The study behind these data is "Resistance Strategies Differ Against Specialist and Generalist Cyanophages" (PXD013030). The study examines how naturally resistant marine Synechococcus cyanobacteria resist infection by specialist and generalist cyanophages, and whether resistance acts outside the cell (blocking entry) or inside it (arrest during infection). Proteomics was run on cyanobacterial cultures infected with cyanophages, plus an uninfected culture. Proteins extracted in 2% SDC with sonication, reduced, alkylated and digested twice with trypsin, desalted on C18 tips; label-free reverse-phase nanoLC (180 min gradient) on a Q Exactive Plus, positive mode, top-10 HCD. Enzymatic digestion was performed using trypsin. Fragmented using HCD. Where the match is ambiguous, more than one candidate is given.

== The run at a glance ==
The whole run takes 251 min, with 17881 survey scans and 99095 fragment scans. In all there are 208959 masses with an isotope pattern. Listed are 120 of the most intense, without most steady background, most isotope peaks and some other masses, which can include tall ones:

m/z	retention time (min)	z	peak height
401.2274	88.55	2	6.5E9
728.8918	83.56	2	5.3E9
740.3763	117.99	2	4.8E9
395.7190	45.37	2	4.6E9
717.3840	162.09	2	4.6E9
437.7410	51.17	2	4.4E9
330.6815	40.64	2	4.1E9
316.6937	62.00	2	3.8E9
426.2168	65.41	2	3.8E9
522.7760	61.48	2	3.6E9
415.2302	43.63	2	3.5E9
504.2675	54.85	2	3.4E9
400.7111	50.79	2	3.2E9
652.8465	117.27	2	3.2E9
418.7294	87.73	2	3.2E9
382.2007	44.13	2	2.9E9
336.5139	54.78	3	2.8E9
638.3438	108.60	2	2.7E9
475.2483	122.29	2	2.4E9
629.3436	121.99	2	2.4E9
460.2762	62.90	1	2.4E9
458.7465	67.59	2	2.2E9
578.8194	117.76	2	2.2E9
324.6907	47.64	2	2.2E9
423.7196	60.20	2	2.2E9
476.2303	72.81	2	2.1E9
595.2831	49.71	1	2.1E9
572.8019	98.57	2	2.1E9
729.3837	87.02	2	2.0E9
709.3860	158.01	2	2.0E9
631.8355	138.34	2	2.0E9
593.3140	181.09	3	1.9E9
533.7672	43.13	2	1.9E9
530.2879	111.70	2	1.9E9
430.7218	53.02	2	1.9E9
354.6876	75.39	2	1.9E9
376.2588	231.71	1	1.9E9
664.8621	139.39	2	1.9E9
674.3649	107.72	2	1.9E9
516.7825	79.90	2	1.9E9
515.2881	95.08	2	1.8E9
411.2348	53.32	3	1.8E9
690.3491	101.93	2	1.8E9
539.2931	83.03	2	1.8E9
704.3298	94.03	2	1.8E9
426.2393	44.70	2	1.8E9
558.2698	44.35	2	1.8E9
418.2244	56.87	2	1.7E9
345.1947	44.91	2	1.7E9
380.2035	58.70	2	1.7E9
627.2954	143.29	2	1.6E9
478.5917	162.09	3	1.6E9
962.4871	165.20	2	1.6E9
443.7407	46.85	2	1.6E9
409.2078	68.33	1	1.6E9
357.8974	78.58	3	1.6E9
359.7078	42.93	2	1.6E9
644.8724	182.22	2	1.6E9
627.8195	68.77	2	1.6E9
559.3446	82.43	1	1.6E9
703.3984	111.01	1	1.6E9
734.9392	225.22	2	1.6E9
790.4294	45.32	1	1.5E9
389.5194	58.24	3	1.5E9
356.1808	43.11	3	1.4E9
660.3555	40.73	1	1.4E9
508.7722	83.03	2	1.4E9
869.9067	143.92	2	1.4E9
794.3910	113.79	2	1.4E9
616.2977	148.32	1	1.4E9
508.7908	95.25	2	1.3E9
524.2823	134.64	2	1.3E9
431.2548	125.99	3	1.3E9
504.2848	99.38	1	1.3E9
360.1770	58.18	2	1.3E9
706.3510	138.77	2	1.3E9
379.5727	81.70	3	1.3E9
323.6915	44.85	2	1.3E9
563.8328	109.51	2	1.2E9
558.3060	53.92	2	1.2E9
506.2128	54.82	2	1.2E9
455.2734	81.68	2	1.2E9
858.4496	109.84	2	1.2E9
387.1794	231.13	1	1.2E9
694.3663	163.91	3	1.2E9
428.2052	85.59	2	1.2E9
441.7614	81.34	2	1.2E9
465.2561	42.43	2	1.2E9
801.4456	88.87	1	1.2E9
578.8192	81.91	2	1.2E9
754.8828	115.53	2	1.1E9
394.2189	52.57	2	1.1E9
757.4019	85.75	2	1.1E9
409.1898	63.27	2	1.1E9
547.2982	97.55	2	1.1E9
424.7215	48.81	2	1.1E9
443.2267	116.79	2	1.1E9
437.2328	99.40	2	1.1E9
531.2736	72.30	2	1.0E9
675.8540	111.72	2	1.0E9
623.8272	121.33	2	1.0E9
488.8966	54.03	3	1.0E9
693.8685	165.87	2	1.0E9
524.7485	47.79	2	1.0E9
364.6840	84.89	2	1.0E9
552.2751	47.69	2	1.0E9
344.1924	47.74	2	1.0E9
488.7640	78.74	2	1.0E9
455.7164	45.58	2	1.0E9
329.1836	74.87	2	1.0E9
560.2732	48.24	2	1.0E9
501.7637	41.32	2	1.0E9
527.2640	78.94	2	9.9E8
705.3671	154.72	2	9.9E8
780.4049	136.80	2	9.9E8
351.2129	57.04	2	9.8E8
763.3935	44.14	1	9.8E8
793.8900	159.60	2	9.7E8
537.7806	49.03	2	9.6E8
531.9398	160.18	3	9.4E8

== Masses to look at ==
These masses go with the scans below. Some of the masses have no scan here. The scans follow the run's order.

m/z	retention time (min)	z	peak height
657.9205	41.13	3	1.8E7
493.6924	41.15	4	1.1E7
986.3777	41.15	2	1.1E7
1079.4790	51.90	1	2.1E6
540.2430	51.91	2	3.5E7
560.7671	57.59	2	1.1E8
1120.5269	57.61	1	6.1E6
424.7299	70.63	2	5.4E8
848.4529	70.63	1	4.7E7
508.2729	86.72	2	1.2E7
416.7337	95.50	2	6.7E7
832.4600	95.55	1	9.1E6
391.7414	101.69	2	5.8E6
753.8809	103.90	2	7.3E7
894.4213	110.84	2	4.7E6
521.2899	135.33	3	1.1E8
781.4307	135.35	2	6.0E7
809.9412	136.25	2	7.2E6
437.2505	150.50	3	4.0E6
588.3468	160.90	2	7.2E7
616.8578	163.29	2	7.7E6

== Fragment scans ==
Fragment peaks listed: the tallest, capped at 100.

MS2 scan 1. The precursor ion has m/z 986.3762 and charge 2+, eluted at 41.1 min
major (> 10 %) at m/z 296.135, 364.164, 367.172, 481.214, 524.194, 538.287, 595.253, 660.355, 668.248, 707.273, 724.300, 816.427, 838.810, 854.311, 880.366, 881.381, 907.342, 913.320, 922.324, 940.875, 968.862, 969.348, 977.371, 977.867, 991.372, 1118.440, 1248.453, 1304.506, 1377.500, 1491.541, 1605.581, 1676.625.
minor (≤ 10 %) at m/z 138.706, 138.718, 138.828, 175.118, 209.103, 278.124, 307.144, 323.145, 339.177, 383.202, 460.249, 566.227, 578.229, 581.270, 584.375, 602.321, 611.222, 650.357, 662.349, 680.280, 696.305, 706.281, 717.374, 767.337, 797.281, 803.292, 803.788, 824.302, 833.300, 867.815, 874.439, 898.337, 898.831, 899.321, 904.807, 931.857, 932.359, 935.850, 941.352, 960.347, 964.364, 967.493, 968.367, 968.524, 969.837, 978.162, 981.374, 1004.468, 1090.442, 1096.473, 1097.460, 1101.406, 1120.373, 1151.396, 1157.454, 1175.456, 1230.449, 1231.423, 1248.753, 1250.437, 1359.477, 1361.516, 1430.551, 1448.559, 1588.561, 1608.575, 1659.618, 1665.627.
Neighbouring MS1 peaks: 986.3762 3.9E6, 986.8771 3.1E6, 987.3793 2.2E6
Rank 1: TGHANNEPC(cam)HGEGSC(cam)GC(cam)K (confidence 99%)
Peak labels: y2 (307.144), y3 (364.164), y4 (524.194), y5 (611.222), y6 (668.248), y7 (797.281), y8 (854.311), y9 (991.372), y10 (1151.396), y11 (1248.453), y12 (1377.500), y13 (1491.541), y14 (1605.581), y14++ (803.292), y15 (1676.625), y15++ (838.810), y16++ (907.342), y17++ (935.850), b3 (296.135), b4 (367.172), b5 (481.214), b6 (595.253), b7 (724.300), b9 (981.374), b10 (1118.440), b11 (1175.456), b12 (1304.506), b13 (1361.516), b14 (1448.559), b15 (1608.575), b16 (1665.627), b16++ (833.300), b17++ (913.320), y11-H2O (1230.449), y11-NH3 (1231.423), y12-H2O (1359.477), y14-NH3 (1588.561), y16-H2O++ (898.337), y16-NH3++ (898.831), b3-H2O (278.124), b6-NH3 (578.229), b7-H2O (706.281), b7-NH3 (707.273), b9-NH3 (964.364), b10-NH3 (1101.406), b11-H2O (1157.454), b14-H2O (1430.551), b16-H2O++ (824.302), b17-NH3++ (904.807), a4 (339.177), a7 (696.305), a10 (1090.442), parent-H2O++ (977.371), parent-NH3++ (977.867), int HA (209.103), int HAN (323.145), y14++ M+1 (803.788)

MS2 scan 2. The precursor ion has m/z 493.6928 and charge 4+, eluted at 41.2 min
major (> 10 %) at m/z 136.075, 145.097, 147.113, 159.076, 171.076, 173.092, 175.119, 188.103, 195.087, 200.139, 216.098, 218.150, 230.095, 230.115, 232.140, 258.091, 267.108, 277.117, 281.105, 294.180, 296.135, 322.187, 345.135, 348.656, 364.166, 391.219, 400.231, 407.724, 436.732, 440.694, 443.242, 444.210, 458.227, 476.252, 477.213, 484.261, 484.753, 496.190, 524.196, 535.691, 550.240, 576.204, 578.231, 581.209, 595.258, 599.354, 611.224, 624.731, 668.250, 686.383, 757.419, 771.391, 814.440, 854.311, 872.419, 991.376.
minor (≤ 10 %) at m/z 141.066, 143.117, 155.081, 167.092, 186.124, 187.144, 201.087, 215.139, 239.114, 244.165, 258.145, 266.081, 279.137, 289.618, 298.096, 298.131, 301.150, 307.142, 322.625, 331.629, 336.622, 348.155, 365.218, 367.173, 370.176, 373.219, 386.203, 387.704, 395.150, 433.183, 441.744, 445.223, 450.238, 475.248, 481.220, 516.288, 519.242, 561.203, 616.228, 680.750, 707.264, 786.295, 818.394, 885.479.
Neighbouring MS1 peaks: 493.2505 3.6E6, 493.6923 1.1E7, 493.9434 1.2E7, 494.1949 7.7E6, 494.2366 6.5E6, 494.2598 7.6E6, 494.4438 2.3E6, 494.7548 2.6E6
Same neutral mass as scan 1, in a different charge state and at about the same time. The peaks in common include that scan's b6, y2, y3, y4, y5, y6, y8 and y9.
Rank 1: TGHANNEPC(cam)HGEGSC(cam)GC(cam)K (confidence 99%)
Peak labels: y1 (147.113), y2 (307.142), y3 (364.166), y4 (524.196), y5 (611.224), y6 (668.250), y8 (854.311), y9 (991.376), y9++ (496.190), y10++ (576.204), y11++ (624.731), b2 (159.076), b3 (296.135), b4 (367.173), b5 (481.220), b6 (595.258), b6++ (298.131), b2-H2O (141.066), b6-NH3 (578.231), b6-NH3++ (289.618), int PC(cam)H (395.150), int PC(cam)HGE (581.209)

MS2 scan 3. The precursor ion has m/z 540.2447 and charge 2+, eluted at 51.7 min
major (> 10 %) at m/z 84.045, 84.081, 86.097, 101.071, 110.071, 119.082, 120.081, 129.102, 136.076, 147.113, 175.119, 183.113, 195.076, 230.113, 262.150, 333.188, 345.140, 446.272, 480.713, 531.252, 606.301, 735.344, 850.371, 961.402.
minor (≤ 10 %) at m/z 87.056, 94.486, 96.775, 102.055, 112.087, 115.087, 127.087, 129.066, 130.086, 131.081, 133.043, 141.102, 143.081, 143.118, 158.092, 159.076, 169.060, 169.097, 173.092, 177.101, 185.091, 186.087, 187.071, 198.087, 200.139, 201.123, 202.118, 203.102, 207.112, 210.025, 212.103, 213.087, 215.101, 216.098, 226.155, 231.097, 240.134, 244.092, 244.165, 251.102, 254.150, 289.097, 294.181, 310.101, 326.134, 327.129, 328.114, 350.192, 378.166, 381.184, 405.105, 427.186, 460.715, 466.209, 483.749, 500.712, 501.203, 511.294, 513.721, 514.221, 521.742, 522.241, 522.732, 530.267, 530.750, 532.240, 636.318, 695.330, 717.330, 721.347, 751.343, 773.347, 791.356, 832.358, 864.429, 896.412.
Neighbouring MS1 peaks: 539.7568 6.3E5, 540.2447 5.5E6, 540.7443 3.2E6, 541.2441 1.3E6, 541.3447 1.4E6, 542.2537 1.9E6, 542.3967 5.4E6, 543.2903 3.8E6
Rank 1: TQDEC(cam)IASR (confidence 99%)
Peak labels: y1 (175.119), y2 (262.150), y3 (333.188), y4 (446.272), y5 (606.301), y6 (735.344), y7 (850.371), b2 (230.113), b3 (345.140), y1-NH3 (158.092), y6-H2O (717.330), y7-H2O (832.358), y8-NH3 (961.402), y8-H2O++ (480.713), b2-H2O (212.103), b2-NH3 (213.087), b3-H2O (327.129), b3-NH3 (328.114), a2 (202.118), int AS-CO (131.081), int AS (159.076), int QD-CO (216.098), int QD (244.092), int DEC(cam) (405.105), imm. E-H2O (84.045), imm. L/I (86.097), imm. Q (101.071), imm. E (102.055), imm. R-NH3 (112.087), imm. C(cam) (133.043)

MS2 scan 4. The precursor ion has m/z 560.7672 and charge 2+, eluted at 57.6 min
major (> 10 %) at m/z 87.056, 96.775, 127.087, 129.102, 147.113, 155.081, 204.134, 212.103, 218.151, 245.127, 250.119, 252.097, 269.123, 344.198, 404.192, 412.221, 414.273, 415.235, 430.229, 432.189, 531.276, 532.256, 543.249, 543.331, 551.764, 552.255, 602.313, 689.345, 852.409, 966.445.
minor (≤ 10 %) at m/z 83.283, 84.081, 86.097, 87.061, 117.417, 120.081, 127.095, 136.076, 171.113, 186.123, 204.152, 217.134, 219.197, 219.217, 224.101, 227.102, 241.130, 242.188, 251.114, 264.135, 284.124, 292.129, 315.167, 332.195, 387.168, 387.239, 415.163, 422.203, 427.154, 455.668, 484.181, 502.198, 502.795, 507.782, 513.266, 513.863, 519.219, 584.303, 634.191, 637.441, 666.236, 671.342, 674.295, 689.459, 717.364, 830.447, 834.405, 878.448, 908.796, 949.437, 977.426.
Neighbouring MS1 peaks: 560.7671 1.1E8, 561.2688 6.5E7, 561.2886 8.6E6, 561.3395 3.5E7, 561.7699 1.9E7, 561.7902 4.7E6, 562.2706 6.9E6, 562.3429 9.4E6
Rank 1: GPNYSATPEGK (confidence 99%)
Peak labels: y1 (147.113), y2 (204.134), y4 (430.229), y5 (531.276), y6 (602.313), y7 (689.345), y8 (852.409), y9 (966.445), y10++ (532.256), b2 (155.081), b3 (269.123), b4 (432.189), b5 (519.219), y1-H2O (129.102), y2-H2O (186.123), y3-H2O (315.167), y4-H2O (412.221), y5-H2O (513.266), y6-H2O (584.303), y8-H2O (834.405), b3-H2O (251.114), b3-NH3 (252.097), b4-NH3 (415.163), b5-NH3 (502.198), a2 (127.087), a3 (241.130), a4 (404.192), parent-H2O++ (551.764), parent-NH3++ (552.255), int PN (212.103), int PE (227.102), int PEG (284.124), imm. K-NH3 (84.081), imm. N (87.056), imm. Y (136.076)

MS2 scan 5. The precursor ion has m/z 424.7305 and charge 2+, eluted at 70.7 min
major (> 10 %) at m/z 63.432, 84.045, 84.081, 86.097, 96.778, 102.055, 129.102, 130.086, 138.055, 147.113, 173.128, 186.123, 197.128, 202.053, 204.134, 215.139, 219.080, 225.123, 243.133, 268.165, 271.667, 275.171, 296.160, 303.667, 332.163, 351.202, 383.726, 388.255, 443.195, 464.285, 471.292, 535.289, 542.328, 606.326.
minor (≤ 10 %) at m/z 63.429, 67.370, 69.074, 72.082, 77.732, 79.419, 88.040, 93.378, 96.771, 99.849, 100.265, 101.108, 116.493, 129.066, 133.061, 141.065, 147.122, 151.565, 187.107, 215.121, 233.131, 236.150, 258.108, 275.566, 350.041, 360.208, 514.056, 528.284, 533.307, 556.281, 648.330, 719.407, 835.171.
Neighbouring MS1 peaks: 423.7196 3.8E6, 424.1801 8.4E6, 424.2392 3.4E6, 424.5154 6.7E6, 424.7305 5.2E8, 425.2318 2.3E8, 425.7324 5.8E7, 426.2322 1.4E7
Rank 1: ELAM(ox)IAGK (confidence 99%)
Peak labels: y1 (147.113), y2 (204.134), y3 (275.171), y4 (388.255), y5 (535.289), y6 (606.326), y6++ (303.667), y7 (719.407), y7++ (360.208), b2 (243.133), y1-H2O (129.102), y1-NH3 (130.086), y2-H2O (186.123), y2-NH3 (187.107), y5-CH4SO (471.292), y6-CH4SO (542.328), y6-CH4SO++ (271.667), b2-H2O (225.123), b3-H2O (296.160), b4-H2O (443.195), b5-H2O (556.281), a1 (102.055), a2 (215.139), int AG (129.066), int AM(ox) (219.080), int LAM(ox) (332.163), imm. E-H2O (84.045), imm. K-NH3 (84.081), imm. L/I (86.097), imm. K (101.108)

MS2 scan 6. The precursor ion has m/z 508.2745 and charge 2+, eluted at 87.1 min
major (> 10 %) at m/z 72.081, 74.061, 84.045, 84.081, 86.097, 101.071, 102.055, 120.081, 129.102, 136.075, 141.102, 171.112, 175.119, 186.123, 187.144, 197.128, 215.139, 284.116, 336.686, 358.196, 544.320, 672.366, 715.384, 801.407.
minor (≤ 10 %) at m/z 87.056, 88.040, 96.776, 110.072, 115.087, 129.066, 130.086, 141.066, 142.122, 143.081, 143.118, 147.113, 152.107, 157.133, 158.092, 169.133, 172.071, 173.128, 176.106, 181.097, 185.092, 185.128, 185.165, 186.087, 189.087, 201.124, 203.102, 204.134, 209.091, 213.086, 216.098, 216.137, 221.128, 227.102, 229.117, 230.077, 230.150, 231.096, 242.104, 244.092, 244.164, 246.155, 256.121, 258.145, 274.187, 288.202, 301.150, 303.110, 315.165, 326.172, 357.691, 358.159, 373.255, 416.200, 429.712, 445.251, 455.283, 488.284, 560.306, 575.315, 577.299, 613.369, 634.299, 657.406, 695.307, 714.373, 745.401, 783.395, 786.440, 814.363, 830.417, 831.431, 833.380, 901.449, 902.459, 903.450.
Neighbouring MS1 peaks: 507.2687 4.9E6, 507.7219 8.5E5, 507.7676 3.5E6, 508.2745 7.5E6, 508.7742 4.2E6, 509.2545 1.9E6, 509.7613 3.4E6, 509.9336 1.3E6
Rank 1: LTEPSDVVR (confidence 99%)
Peak labels: y1 (175.119), y2 (274.187), y3 (373.255), y4 (488.284), y5 (575.315), y6 (672.366), y6++ (336.686), y7 (801.407), y8 (902.459), b2 (215.139), y1-NH3 (158.092), y7-H2O (783.395), b2-H2O (197.128), b3-H2O (326.172), a2 (187.144), imm. V (72.081), imm. T (74.061), imm. E-H2O (84.045), imm. L/I (86.097), imm. D (88.040), imm. E (102.055)

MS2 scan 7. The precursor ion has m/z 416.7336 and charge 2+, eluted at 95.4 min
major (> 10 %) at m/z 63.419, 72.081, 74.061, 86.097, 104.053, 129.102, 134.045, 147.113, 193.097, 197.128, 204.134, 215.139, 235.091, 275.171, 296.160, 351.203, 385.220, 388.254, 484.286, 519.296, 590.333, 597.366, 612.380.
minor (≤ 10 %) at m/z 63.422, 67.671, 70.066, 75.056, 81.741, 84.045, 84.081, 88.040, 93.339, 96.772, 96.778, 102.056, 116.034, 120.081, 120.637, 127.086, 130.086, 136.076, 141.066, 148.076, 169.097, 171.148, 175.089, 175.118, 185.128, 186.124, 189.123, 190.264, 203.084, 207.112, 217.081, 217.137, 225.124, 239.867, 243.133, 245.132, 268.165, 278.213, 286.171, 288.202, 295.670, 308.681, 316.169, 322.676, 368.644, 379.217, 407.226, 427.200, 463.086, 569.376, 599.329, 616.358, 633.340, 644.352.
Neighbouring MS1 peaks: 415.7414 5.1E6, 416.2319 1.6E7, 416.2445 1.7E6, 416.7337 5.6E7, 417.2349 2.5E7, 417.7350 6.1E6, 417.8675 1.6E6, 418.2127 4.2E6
Compared with scan 5, the neutral mass is about 15.99 Da lighter. Recurring here: scan 5's b2, y1, y2, y3 and y4. Moved by the same mass, divided by the ion's charge: scan 5's y5 to 519.296, y6 to 590.333, y6++ to 295.670.
Rank 1: ELAMIAGK (confidence 99%)
Peak labels: y1 (147.113), y2 (204.134), y3 (275.171), y4 (388.254), y5 (519.296), y6 (590.333), y6++ (295.670), b2 (243.133), y1-H2O (129.102), y1-NH3 (130.086), y2-H2O (186.124), b2-H2O (225.124), b3-H2O (296.160), b4-H2O (427.200), a1 (102.056), a2 (215.139), int AM-CO (175.089), int LA (185.128), int AM (203.084), int MI-CO (217.137), int MI (245.132), int LAM (316.169), imm. E-H2O (84.045), imm. K-NH3 (84.081), imm. L/I (86.097), imm. M (104.053)

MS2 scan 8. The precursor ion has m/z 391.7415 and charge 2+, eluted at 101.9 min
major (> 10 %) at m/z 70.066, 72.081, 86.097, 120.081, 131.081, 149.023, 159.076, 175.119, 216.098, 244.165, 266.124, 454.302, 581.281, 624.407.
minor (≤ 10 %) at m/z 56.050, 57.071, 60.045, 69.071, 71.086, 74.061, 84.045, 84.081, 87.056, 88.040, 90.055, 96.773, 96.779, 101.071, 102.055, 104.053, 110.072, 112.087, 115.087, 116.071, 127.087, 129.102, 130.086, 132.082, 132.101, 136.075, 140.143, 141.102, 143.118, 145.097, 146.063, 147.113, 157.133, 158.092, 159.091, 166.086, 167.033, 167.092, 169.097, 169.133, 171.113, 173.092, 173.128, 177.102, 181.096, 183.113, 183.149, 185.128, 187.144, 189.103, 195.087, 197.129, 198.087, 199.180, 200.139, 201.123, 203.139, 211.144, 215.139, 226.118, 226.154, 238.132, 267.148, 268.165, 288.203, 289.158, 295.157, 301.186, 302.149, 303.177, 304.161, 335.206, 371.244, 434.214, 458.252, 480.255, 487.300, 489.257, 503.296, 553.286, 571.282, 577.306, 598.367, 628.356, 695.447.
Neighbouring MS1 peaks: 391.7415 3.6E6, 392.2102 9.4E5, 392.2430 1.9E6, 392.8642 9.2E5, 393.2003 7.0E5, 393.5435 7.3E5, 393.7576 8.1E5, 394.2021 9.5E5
Rank 1: SAGLPLPK (confidence 98%)
Peak labels: y1 (147.113), y2 (244.165), y4 (454.302), y6 (624.407), y7 (695.447), b2 (159.076), b3 (216.098), y1-H2O (129.102), y1-NH3 (130.086), y2-H2O (226.154), b3-H2O (198.087), a1 (60.045), a2 (131.081), int GL-CO (143.118), int GL (171.113), int LP-CO (183.149), int LP (211.144), int GLP (268.165), imm. P (70.066), imm. K-NH3 (84.081), imm. L/I (86.097)

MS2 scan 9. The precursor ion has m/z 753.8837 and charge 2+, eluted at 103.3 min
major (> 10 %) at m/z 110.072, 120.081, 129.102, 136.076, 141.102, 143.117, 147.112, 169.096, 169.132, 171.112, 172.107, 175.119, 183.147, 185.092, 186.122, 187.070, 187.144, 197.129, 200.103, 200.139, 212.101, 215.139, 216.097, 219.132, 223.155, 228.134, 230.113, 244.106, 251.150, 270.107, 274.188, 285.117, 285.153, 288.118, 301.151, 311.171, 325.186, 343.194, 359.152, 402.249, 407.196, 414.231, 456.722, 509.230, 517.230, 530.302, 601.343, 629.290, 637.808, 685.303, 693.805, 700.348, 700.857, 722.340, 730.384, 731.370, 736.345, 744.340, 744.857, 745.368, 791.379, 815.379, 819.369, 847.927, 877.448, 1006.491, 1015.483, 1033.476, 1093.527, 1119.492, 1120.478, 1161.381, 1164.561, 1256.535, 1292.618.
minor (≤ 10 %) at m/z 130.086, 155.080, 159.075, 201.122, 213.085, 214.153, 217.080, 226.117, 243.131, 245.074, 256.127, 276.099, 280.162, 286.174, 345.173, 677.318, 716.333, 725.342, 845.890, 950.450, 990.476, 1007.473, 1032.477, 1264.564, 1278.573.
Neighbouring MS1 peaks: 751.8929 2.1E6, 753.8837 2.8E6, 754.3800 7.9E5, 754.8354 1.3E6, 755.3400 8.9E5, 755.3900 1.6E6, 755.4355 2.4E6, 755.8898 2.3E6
Rank 1: ITQASEFEAQQVR (confidence 99%)
Peak labels: y1 (175.119), y2 (274.188), y3 (402.249), y4 (530.302), y5 (601.343), y6 (730.384), y7 (877.448), y8 (1006.491), y9 (1093.527), y10 (1164.561), y11 (1292.618), b2 (215.139), b3 (343.194), b4 (414.231), y11-H2O++ (637.808), b2-H2O (197.129), b3-H2O (325.186), a2 (187.144), parent-NH3++ (745.368), int ASE-H2O (270.107), int ASE (288.118), int TQA (301.151), imm. F (120.081)

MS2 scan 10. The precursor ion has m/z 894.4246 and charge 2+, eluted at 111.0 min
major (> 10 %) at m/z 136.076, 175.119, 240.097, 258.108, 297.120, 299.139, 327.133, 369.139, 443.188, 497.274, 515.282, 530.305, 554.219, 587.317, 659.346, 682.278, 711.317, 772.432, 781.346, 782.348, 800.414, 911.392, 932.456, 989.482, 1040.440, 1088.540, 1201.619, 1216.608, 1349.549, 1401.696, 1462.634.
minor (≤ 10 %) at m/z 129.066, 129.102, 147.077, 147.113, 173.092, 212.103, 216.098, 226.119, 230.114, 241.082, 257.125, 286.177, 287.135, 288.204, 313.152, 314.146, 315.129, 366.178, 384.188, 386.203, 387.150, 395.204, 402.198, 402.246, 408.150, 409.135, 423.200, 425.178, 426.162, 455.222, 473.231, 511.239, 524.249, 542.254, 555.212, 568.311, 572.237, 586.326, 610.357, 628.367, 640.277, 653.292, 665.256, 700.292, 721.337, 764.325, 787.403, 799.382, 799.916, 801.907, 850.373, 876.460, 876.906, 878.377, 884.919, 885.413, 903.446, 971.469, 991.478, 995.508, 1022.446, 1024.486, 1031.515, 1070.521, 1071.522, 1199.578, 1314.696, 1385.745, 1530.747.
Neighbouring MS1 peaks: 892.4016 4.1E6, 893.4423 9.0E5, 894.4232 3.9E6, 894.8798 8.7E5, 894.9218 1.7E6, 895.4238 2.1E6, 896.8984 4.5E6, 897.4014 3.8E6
Rank 1: EQEGQQVGC(cam)IEGANLR (confidence 99%)
Peak labels: y1 (175.119), y2 (288.204), y3 (402.246), y5 (530.305), y6 (659.346), y7 (772.432), y8 (932.456), y9 (989.482), y10 (1088.540), y11 (1216.608), y13 (1401.696), y14 (1530.747), b2 (258.108), b3 (387.150), b5 (572.237), b6 (700.292), y9-H2O (971.469), y10-NH3 (1071.522), y11-NH3 (1199.578), b2-H2O (240.097), b2-NH3 (241.082), b3-H2O (369.139), b4-H2O (426.162), b5-H2O (554.219), b5-NH3 (555.212), b6-H2O (682.278), b7-H2O (781.346), a2 (230.114), parent-H2O++ (885.413), int GA (129.066), int QQ (257.125), int QEG-H2O (297.120), int GQQ (314.146), int QEG (315.129), int QEGQ (443.188)

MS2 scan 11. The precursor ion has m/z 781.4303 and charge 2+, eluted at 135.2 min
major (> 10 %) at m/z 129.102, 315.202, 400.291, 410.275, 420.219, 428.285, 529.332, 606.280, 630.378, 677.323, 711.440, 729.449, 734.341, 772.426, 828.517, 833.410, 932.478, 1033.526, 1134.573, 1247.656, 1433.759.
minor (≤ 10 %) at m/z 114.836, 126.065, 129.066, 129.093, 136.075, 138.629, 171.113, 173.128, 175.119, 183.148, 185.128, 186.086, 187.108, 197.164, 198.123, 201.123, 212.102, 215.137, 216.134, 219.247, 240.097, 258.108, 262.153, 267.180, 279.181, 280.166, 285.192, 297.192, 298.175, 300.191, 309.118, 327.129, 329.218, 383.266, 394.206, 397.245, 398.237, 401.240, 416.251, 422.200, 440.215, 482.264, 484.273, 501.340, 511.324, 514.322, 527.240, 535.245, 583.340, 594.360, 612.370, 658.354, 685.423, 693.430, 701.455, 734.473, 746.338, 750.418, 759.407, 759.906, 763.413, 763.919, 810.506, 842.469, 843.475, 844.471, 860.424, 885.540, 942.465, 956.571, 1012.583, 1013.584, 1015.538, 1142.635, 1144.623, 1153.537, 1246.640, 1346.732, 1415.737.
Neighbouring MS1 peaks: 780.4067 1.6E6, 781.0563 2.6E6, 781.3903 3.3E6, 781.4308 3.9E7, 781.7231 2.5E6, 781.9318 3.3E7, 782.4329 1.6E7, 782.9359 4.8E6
Rank 1: KSVITTVVGAADSASR (confidence 99%)
Peak labels: y1 (175.119), y2 (262.153), y4 (420.219), y5 (535.245), y6 (606.280), y7 (677.323), y8 (734.341), y9 (833.410), y10 (932.478), y11 (1033.526), y12 (1134.573), y13 (1247.656), y14 (1346.732), y15 (1433.759), b2 (216.134), b3 (315.202), b4 (428.285), b5 (529.332), b6 (630.378), b7 (729.449), b8 (828.517), b9 (885.540), b10 (956.571), b12 (1142.635), y15-H2O (1415.737), b2-H2O (198.123), b3-H2O (297.192), b3-NH3 (298.175), b4-H2O (410.275), b5-H2O (511.324), b6-H2O (612.370), b7-H2O (711.440), b8-H2O (810.506), a4 (400.291), a5 (501.340), a7 (701.455), parent-H2O++ (772.426), int GA (129.066), int TV-CO (173.128), int SV (187.108), int TV (201.123), int IT (215.137), int AAD (258.108), int SVI (300.191), int SVIT (401.240)

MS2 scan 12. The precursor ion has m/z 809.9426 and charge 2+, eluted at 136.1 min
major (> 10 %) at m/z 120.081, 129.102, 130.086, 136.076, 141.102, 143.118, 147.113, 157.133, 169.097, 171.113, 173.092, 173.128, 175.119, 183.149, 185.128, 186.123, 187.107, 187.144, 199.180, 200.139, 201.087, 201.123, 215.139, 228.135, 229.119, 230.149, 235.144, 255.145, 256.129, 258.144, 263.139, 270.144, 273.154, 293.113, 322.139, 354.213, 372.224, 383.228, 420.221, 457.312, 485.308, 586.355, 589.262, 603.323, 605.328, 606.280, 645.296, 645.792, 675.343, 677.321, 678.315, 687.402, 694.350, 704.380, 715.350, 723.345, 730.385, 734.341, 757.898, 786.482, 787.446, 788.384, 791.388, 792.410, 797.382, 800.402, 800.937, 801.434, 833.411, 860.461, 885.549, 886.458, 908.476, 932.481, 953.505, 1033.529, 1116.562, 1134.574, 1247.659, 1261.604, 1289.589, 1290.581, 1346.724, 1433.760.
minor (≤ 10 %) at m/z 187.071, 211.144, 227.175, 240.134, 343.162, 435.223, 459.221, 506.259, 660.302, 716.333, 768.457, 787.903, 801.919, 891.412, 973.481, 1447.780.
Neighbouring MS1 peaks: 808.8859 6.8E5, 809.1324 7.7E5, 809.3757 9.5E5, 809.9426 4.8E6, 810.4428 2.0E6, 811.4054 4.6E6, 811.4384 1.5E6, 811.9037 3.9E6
Compared with scan 11, the neutral mass is about 57.02 Da heavier. Shared peaks include scan 11's y8, y9, y10, y11, y12, y13, y14 and y15. Moved by the same mass: scan 11's b2 to 273.154, b3 to 372.224, b4 to 485.308, b5 to 586.355, b6 to 687.402.
Rank 1: (cam)-KSVITTVVGAADSASR (confidence 60%) / K(cam)SVITTVVGAADSASR (confidence 30%)
Peak labels, assuming the first: y1 (175.119), y4 (420.221), y6 (606.280), y7 (677.321), y8 (734.341), y9 (833.411), y10 (932.481), y11 (1033.529), y12 (1134.574), y13 (1247.659), y14 (1346.724), y15 (1433.760), b1 (186.123), b2 (273.154), b3 (372.224), b4 (485.308), b5 (586.355), b6 (687.402), y6-NH3 (589.262), y8-H2O (716.333), y12-H2O (1116.562), b2-H2O (255.145), b2-NH3 (256.129), b3-H2O (354.213), b7-H2O (768.457), a4 (457.312), parent-H2O++ (800.937), parent-NH3++ (801.434), int SV-H2O (169.097), int TV-CO (173.128), int AD (187.071), int SV (187.107), int IT-CO (187.144), int TV (201.123), int IT (215.139), int VGA (228.135)

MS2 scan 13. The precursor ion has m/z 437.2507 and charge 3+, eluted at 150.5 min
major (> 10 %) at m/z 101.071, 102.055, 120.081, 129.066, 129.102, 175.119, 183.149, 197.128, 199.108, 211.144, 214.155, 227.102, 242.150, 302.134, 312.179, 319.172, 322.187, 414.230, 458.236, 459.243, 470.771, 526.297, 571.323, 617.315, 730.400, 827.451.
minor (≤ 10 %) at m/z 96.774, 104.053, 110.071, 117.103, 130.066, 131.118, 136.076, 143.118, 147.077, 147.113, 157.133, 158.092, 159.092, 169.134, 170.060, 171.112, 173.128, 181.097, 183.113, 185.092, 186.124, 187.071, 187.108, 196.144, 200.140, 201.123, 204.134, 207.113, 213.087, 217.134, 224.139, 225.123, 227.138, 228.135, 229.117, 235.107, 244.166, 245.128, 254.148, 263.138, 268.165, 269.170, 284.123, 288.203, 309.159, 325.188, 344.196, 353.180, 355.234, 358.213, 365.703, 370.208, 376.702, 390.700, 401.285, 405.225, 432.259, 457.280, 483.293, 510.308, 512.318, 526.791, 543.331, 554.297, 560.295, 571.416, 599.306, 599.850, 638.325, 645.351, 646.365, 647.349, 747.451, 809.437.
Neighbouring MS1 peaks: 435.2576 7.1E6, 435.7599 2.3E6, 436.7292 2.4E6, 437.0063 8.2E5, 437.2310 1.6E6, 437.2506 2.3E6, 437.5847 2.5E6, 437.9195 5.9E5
Rank 1: GALQIPIGTFHR (confidence 99%)
Peak labels: y1 (175.119), y2 (312.179), y3 (459.243), y4 (560.295), y5 (617.315), y5++ (309.159), y6 (730.400), y6++ (365.703), y7 (827.451), y7++ (414.230), y8++ (470.771), b2 (129.066), b3 (242.150), b4 (370.208), b5 (483.293), y1-NH3 (158.092), y5-H2O (599.306), y7-H2O (809.437), y7-H2O++ (405.225), b3-H2O (224.139), b4-NH3 (353.180), a2 (101.071), a3 (214.155), int IG-CO (143.118), int IG (171.112), int IP-CO (183.149), int IP (211.144), int PIG (268.165), int LQI (355.234), imm. H (110.071), imm. F (120.081)

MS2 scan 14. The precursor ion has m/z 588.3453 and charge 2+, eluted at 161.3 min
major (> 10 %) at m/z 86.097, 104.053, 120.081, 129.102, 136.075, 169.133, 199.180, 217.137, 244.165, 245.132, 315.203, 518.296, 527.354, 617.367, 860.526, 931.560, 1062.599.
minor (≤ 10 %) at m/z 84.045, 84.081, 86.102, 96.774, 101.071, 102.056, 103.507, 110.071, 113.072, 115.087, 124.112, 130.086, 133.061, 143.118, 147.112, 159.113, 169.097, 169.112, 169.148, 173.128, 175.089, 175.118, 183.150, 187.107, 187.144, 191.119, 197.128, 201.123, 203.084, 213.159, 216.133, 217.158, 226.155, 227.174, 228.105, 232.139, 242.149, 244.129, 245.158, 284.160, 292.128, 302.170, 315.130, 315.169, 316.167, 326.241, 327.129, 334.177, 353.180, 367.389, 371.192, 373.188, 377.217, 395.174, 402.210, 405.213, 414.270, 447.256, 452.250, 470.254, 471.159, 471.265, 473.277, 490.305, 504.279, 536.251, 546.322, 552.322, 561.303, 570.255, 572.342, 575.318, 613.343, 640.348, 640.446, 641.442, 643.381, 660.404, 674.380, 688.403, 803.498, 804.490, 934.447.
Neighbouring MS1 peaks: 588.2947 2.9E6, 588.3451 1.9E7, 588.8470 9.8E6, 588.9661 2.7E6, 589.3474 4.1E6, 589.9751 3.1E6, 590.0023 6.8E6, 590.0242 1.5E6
Rank 1: LMAGYILVAPK (confidence 99%)
Peak labels: y1 (147.112), y2 (244.165), y3 (315.203), y4 (414.270), y5 (527.354), y7 (803.498), y8 (860.526), y9 (931.560), y10 (1062.599), b2 (245.132), b3 (316.167), b4 (373.188), b5 (536.251), y1-H2O (129.102), y1-NH3 (130.086), y2-H2O (226.155), a2 (217.137), int AP (169.097), int MA-CO (175.089), int IL-CO (199.180), int MA (203.084), int LV (213.159), int IL (227.174), int AGY (292.128), int ILV (326.241), int GYI (334.177), int AGYI (405.213), int GYIL (447.256), imm. K-NH3 (84.081), imm. L/I (86.097), imm. M (104.053), imm. Y (136.075)

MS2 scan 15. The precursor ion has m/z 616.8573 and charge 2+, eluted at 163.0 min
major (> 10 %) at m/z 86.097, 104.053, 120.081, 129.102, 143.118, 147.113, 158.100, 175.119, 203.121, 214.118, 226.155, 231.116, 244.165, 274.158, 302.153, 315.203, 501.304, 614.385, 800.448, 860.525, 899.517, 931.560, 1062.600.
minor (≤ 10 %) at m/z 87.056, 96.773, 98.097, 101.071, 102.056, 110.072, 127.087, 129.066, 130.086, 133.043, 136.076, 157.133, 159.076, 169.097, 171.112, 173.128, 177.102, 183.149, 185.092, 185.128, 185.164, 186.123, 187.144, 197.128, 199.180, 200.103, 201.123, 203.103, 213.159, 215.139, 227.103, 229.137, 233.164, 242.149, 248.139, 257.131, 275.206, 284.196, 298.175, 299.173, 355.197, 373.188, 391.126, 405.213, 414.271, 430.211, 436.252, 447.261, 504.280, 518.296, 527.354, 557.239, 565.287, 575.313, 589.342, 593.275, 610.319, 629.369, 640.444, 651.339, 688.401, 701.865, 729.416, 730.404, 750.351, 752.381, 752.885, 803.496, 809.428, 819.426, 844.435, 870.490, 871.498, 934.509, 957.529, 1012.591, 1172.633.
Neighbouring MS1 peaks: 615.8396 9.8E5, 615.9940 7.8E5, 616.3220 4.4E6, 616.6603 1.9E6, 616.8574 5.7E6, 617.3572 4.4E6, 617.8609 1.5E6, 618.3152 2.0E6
Compared with scan 14, the neutral mass is about 57.02 Da heavier. Shared peaks include scan 14's y2, y3, y4, y5, y7, y8, y9 and y10. Shifted by that mass: that scan's b2 to 302.153, b3 to 373.188, b4 to 430.211, b5 to 593.275.
Rank 1: (cam)-LMAGYILVAPK (confidence 85%)
Peak labels: y1 (147.113), y2 (244.165), y3 (315.203), y4 (414.271), y5 (527.354), y6 (640.444), y7 (803.496), y8 (860.525), y9 (931.560), y10 (1062.600), b1 (171.112), b2 (302.153), b3 (373.188), b4 (430.211), b5 (593.275), y1-H2O (129.102), y1-NH3 (130.086), y2-H2O (226.155), y3-NH3 (298.175), a1 (143.118), a2 (274.158), int AG-CO (101.071), int AG (129.066), int AP (169.097), int LV-CO (185.164), int LV (213.159), int LVA (284.196), int AGYI (405.213), int GYIL (447.261), imm. L/I (86.097), imm. M (104.053), imm. Y (136.076)

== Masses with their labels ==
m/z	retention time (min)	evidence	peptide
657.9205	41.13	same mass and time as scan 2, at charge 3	TGHANNEPC(cam)HGEGSC(cam)GC(cam)K
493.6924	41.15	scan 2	TGHANNEPC(cam)HGEGSC(cam)GC(cam)K
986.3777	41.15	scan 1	TGHANNEPC(cam)HGEGSC(cam)GC(cam)K
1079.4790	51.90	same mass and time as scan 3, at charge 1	TQDEC(cam)IASR
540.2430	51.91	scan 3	TQDEC(cam)IASR
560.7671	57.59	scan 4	GPNYSATPEGK
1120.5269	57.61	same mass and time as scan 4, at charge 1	GPNYSATPEGK
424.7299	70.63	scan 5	ELAM(ox)IAGK
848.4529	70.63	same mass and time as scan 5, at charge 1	ELAM(ox)IAGK
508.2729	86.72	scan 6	LTEPSDVVR
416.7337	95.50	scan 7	ELAMIAGK
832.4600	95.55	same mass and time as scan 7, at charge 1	ELAMIAGK
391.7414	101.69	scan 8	SAGLPLPK
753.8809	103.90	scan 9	ITQASEFEAQQVR
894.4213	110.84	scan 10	EQEGQQVGC(cam)IEGANLR
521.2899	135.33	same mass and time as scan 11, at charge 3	KSVITTVVGAADSASR
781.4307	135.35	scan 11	KSVITTVVGAADSASR
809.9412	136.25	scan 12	(cam)-KSVITTVVGAADSASR (site uncertain)
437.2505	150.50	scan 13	GALQIPIGTFHR
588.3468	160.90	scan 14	LMAGYILVAPK
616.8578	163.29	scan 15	(cam)-LMAGYILVAPK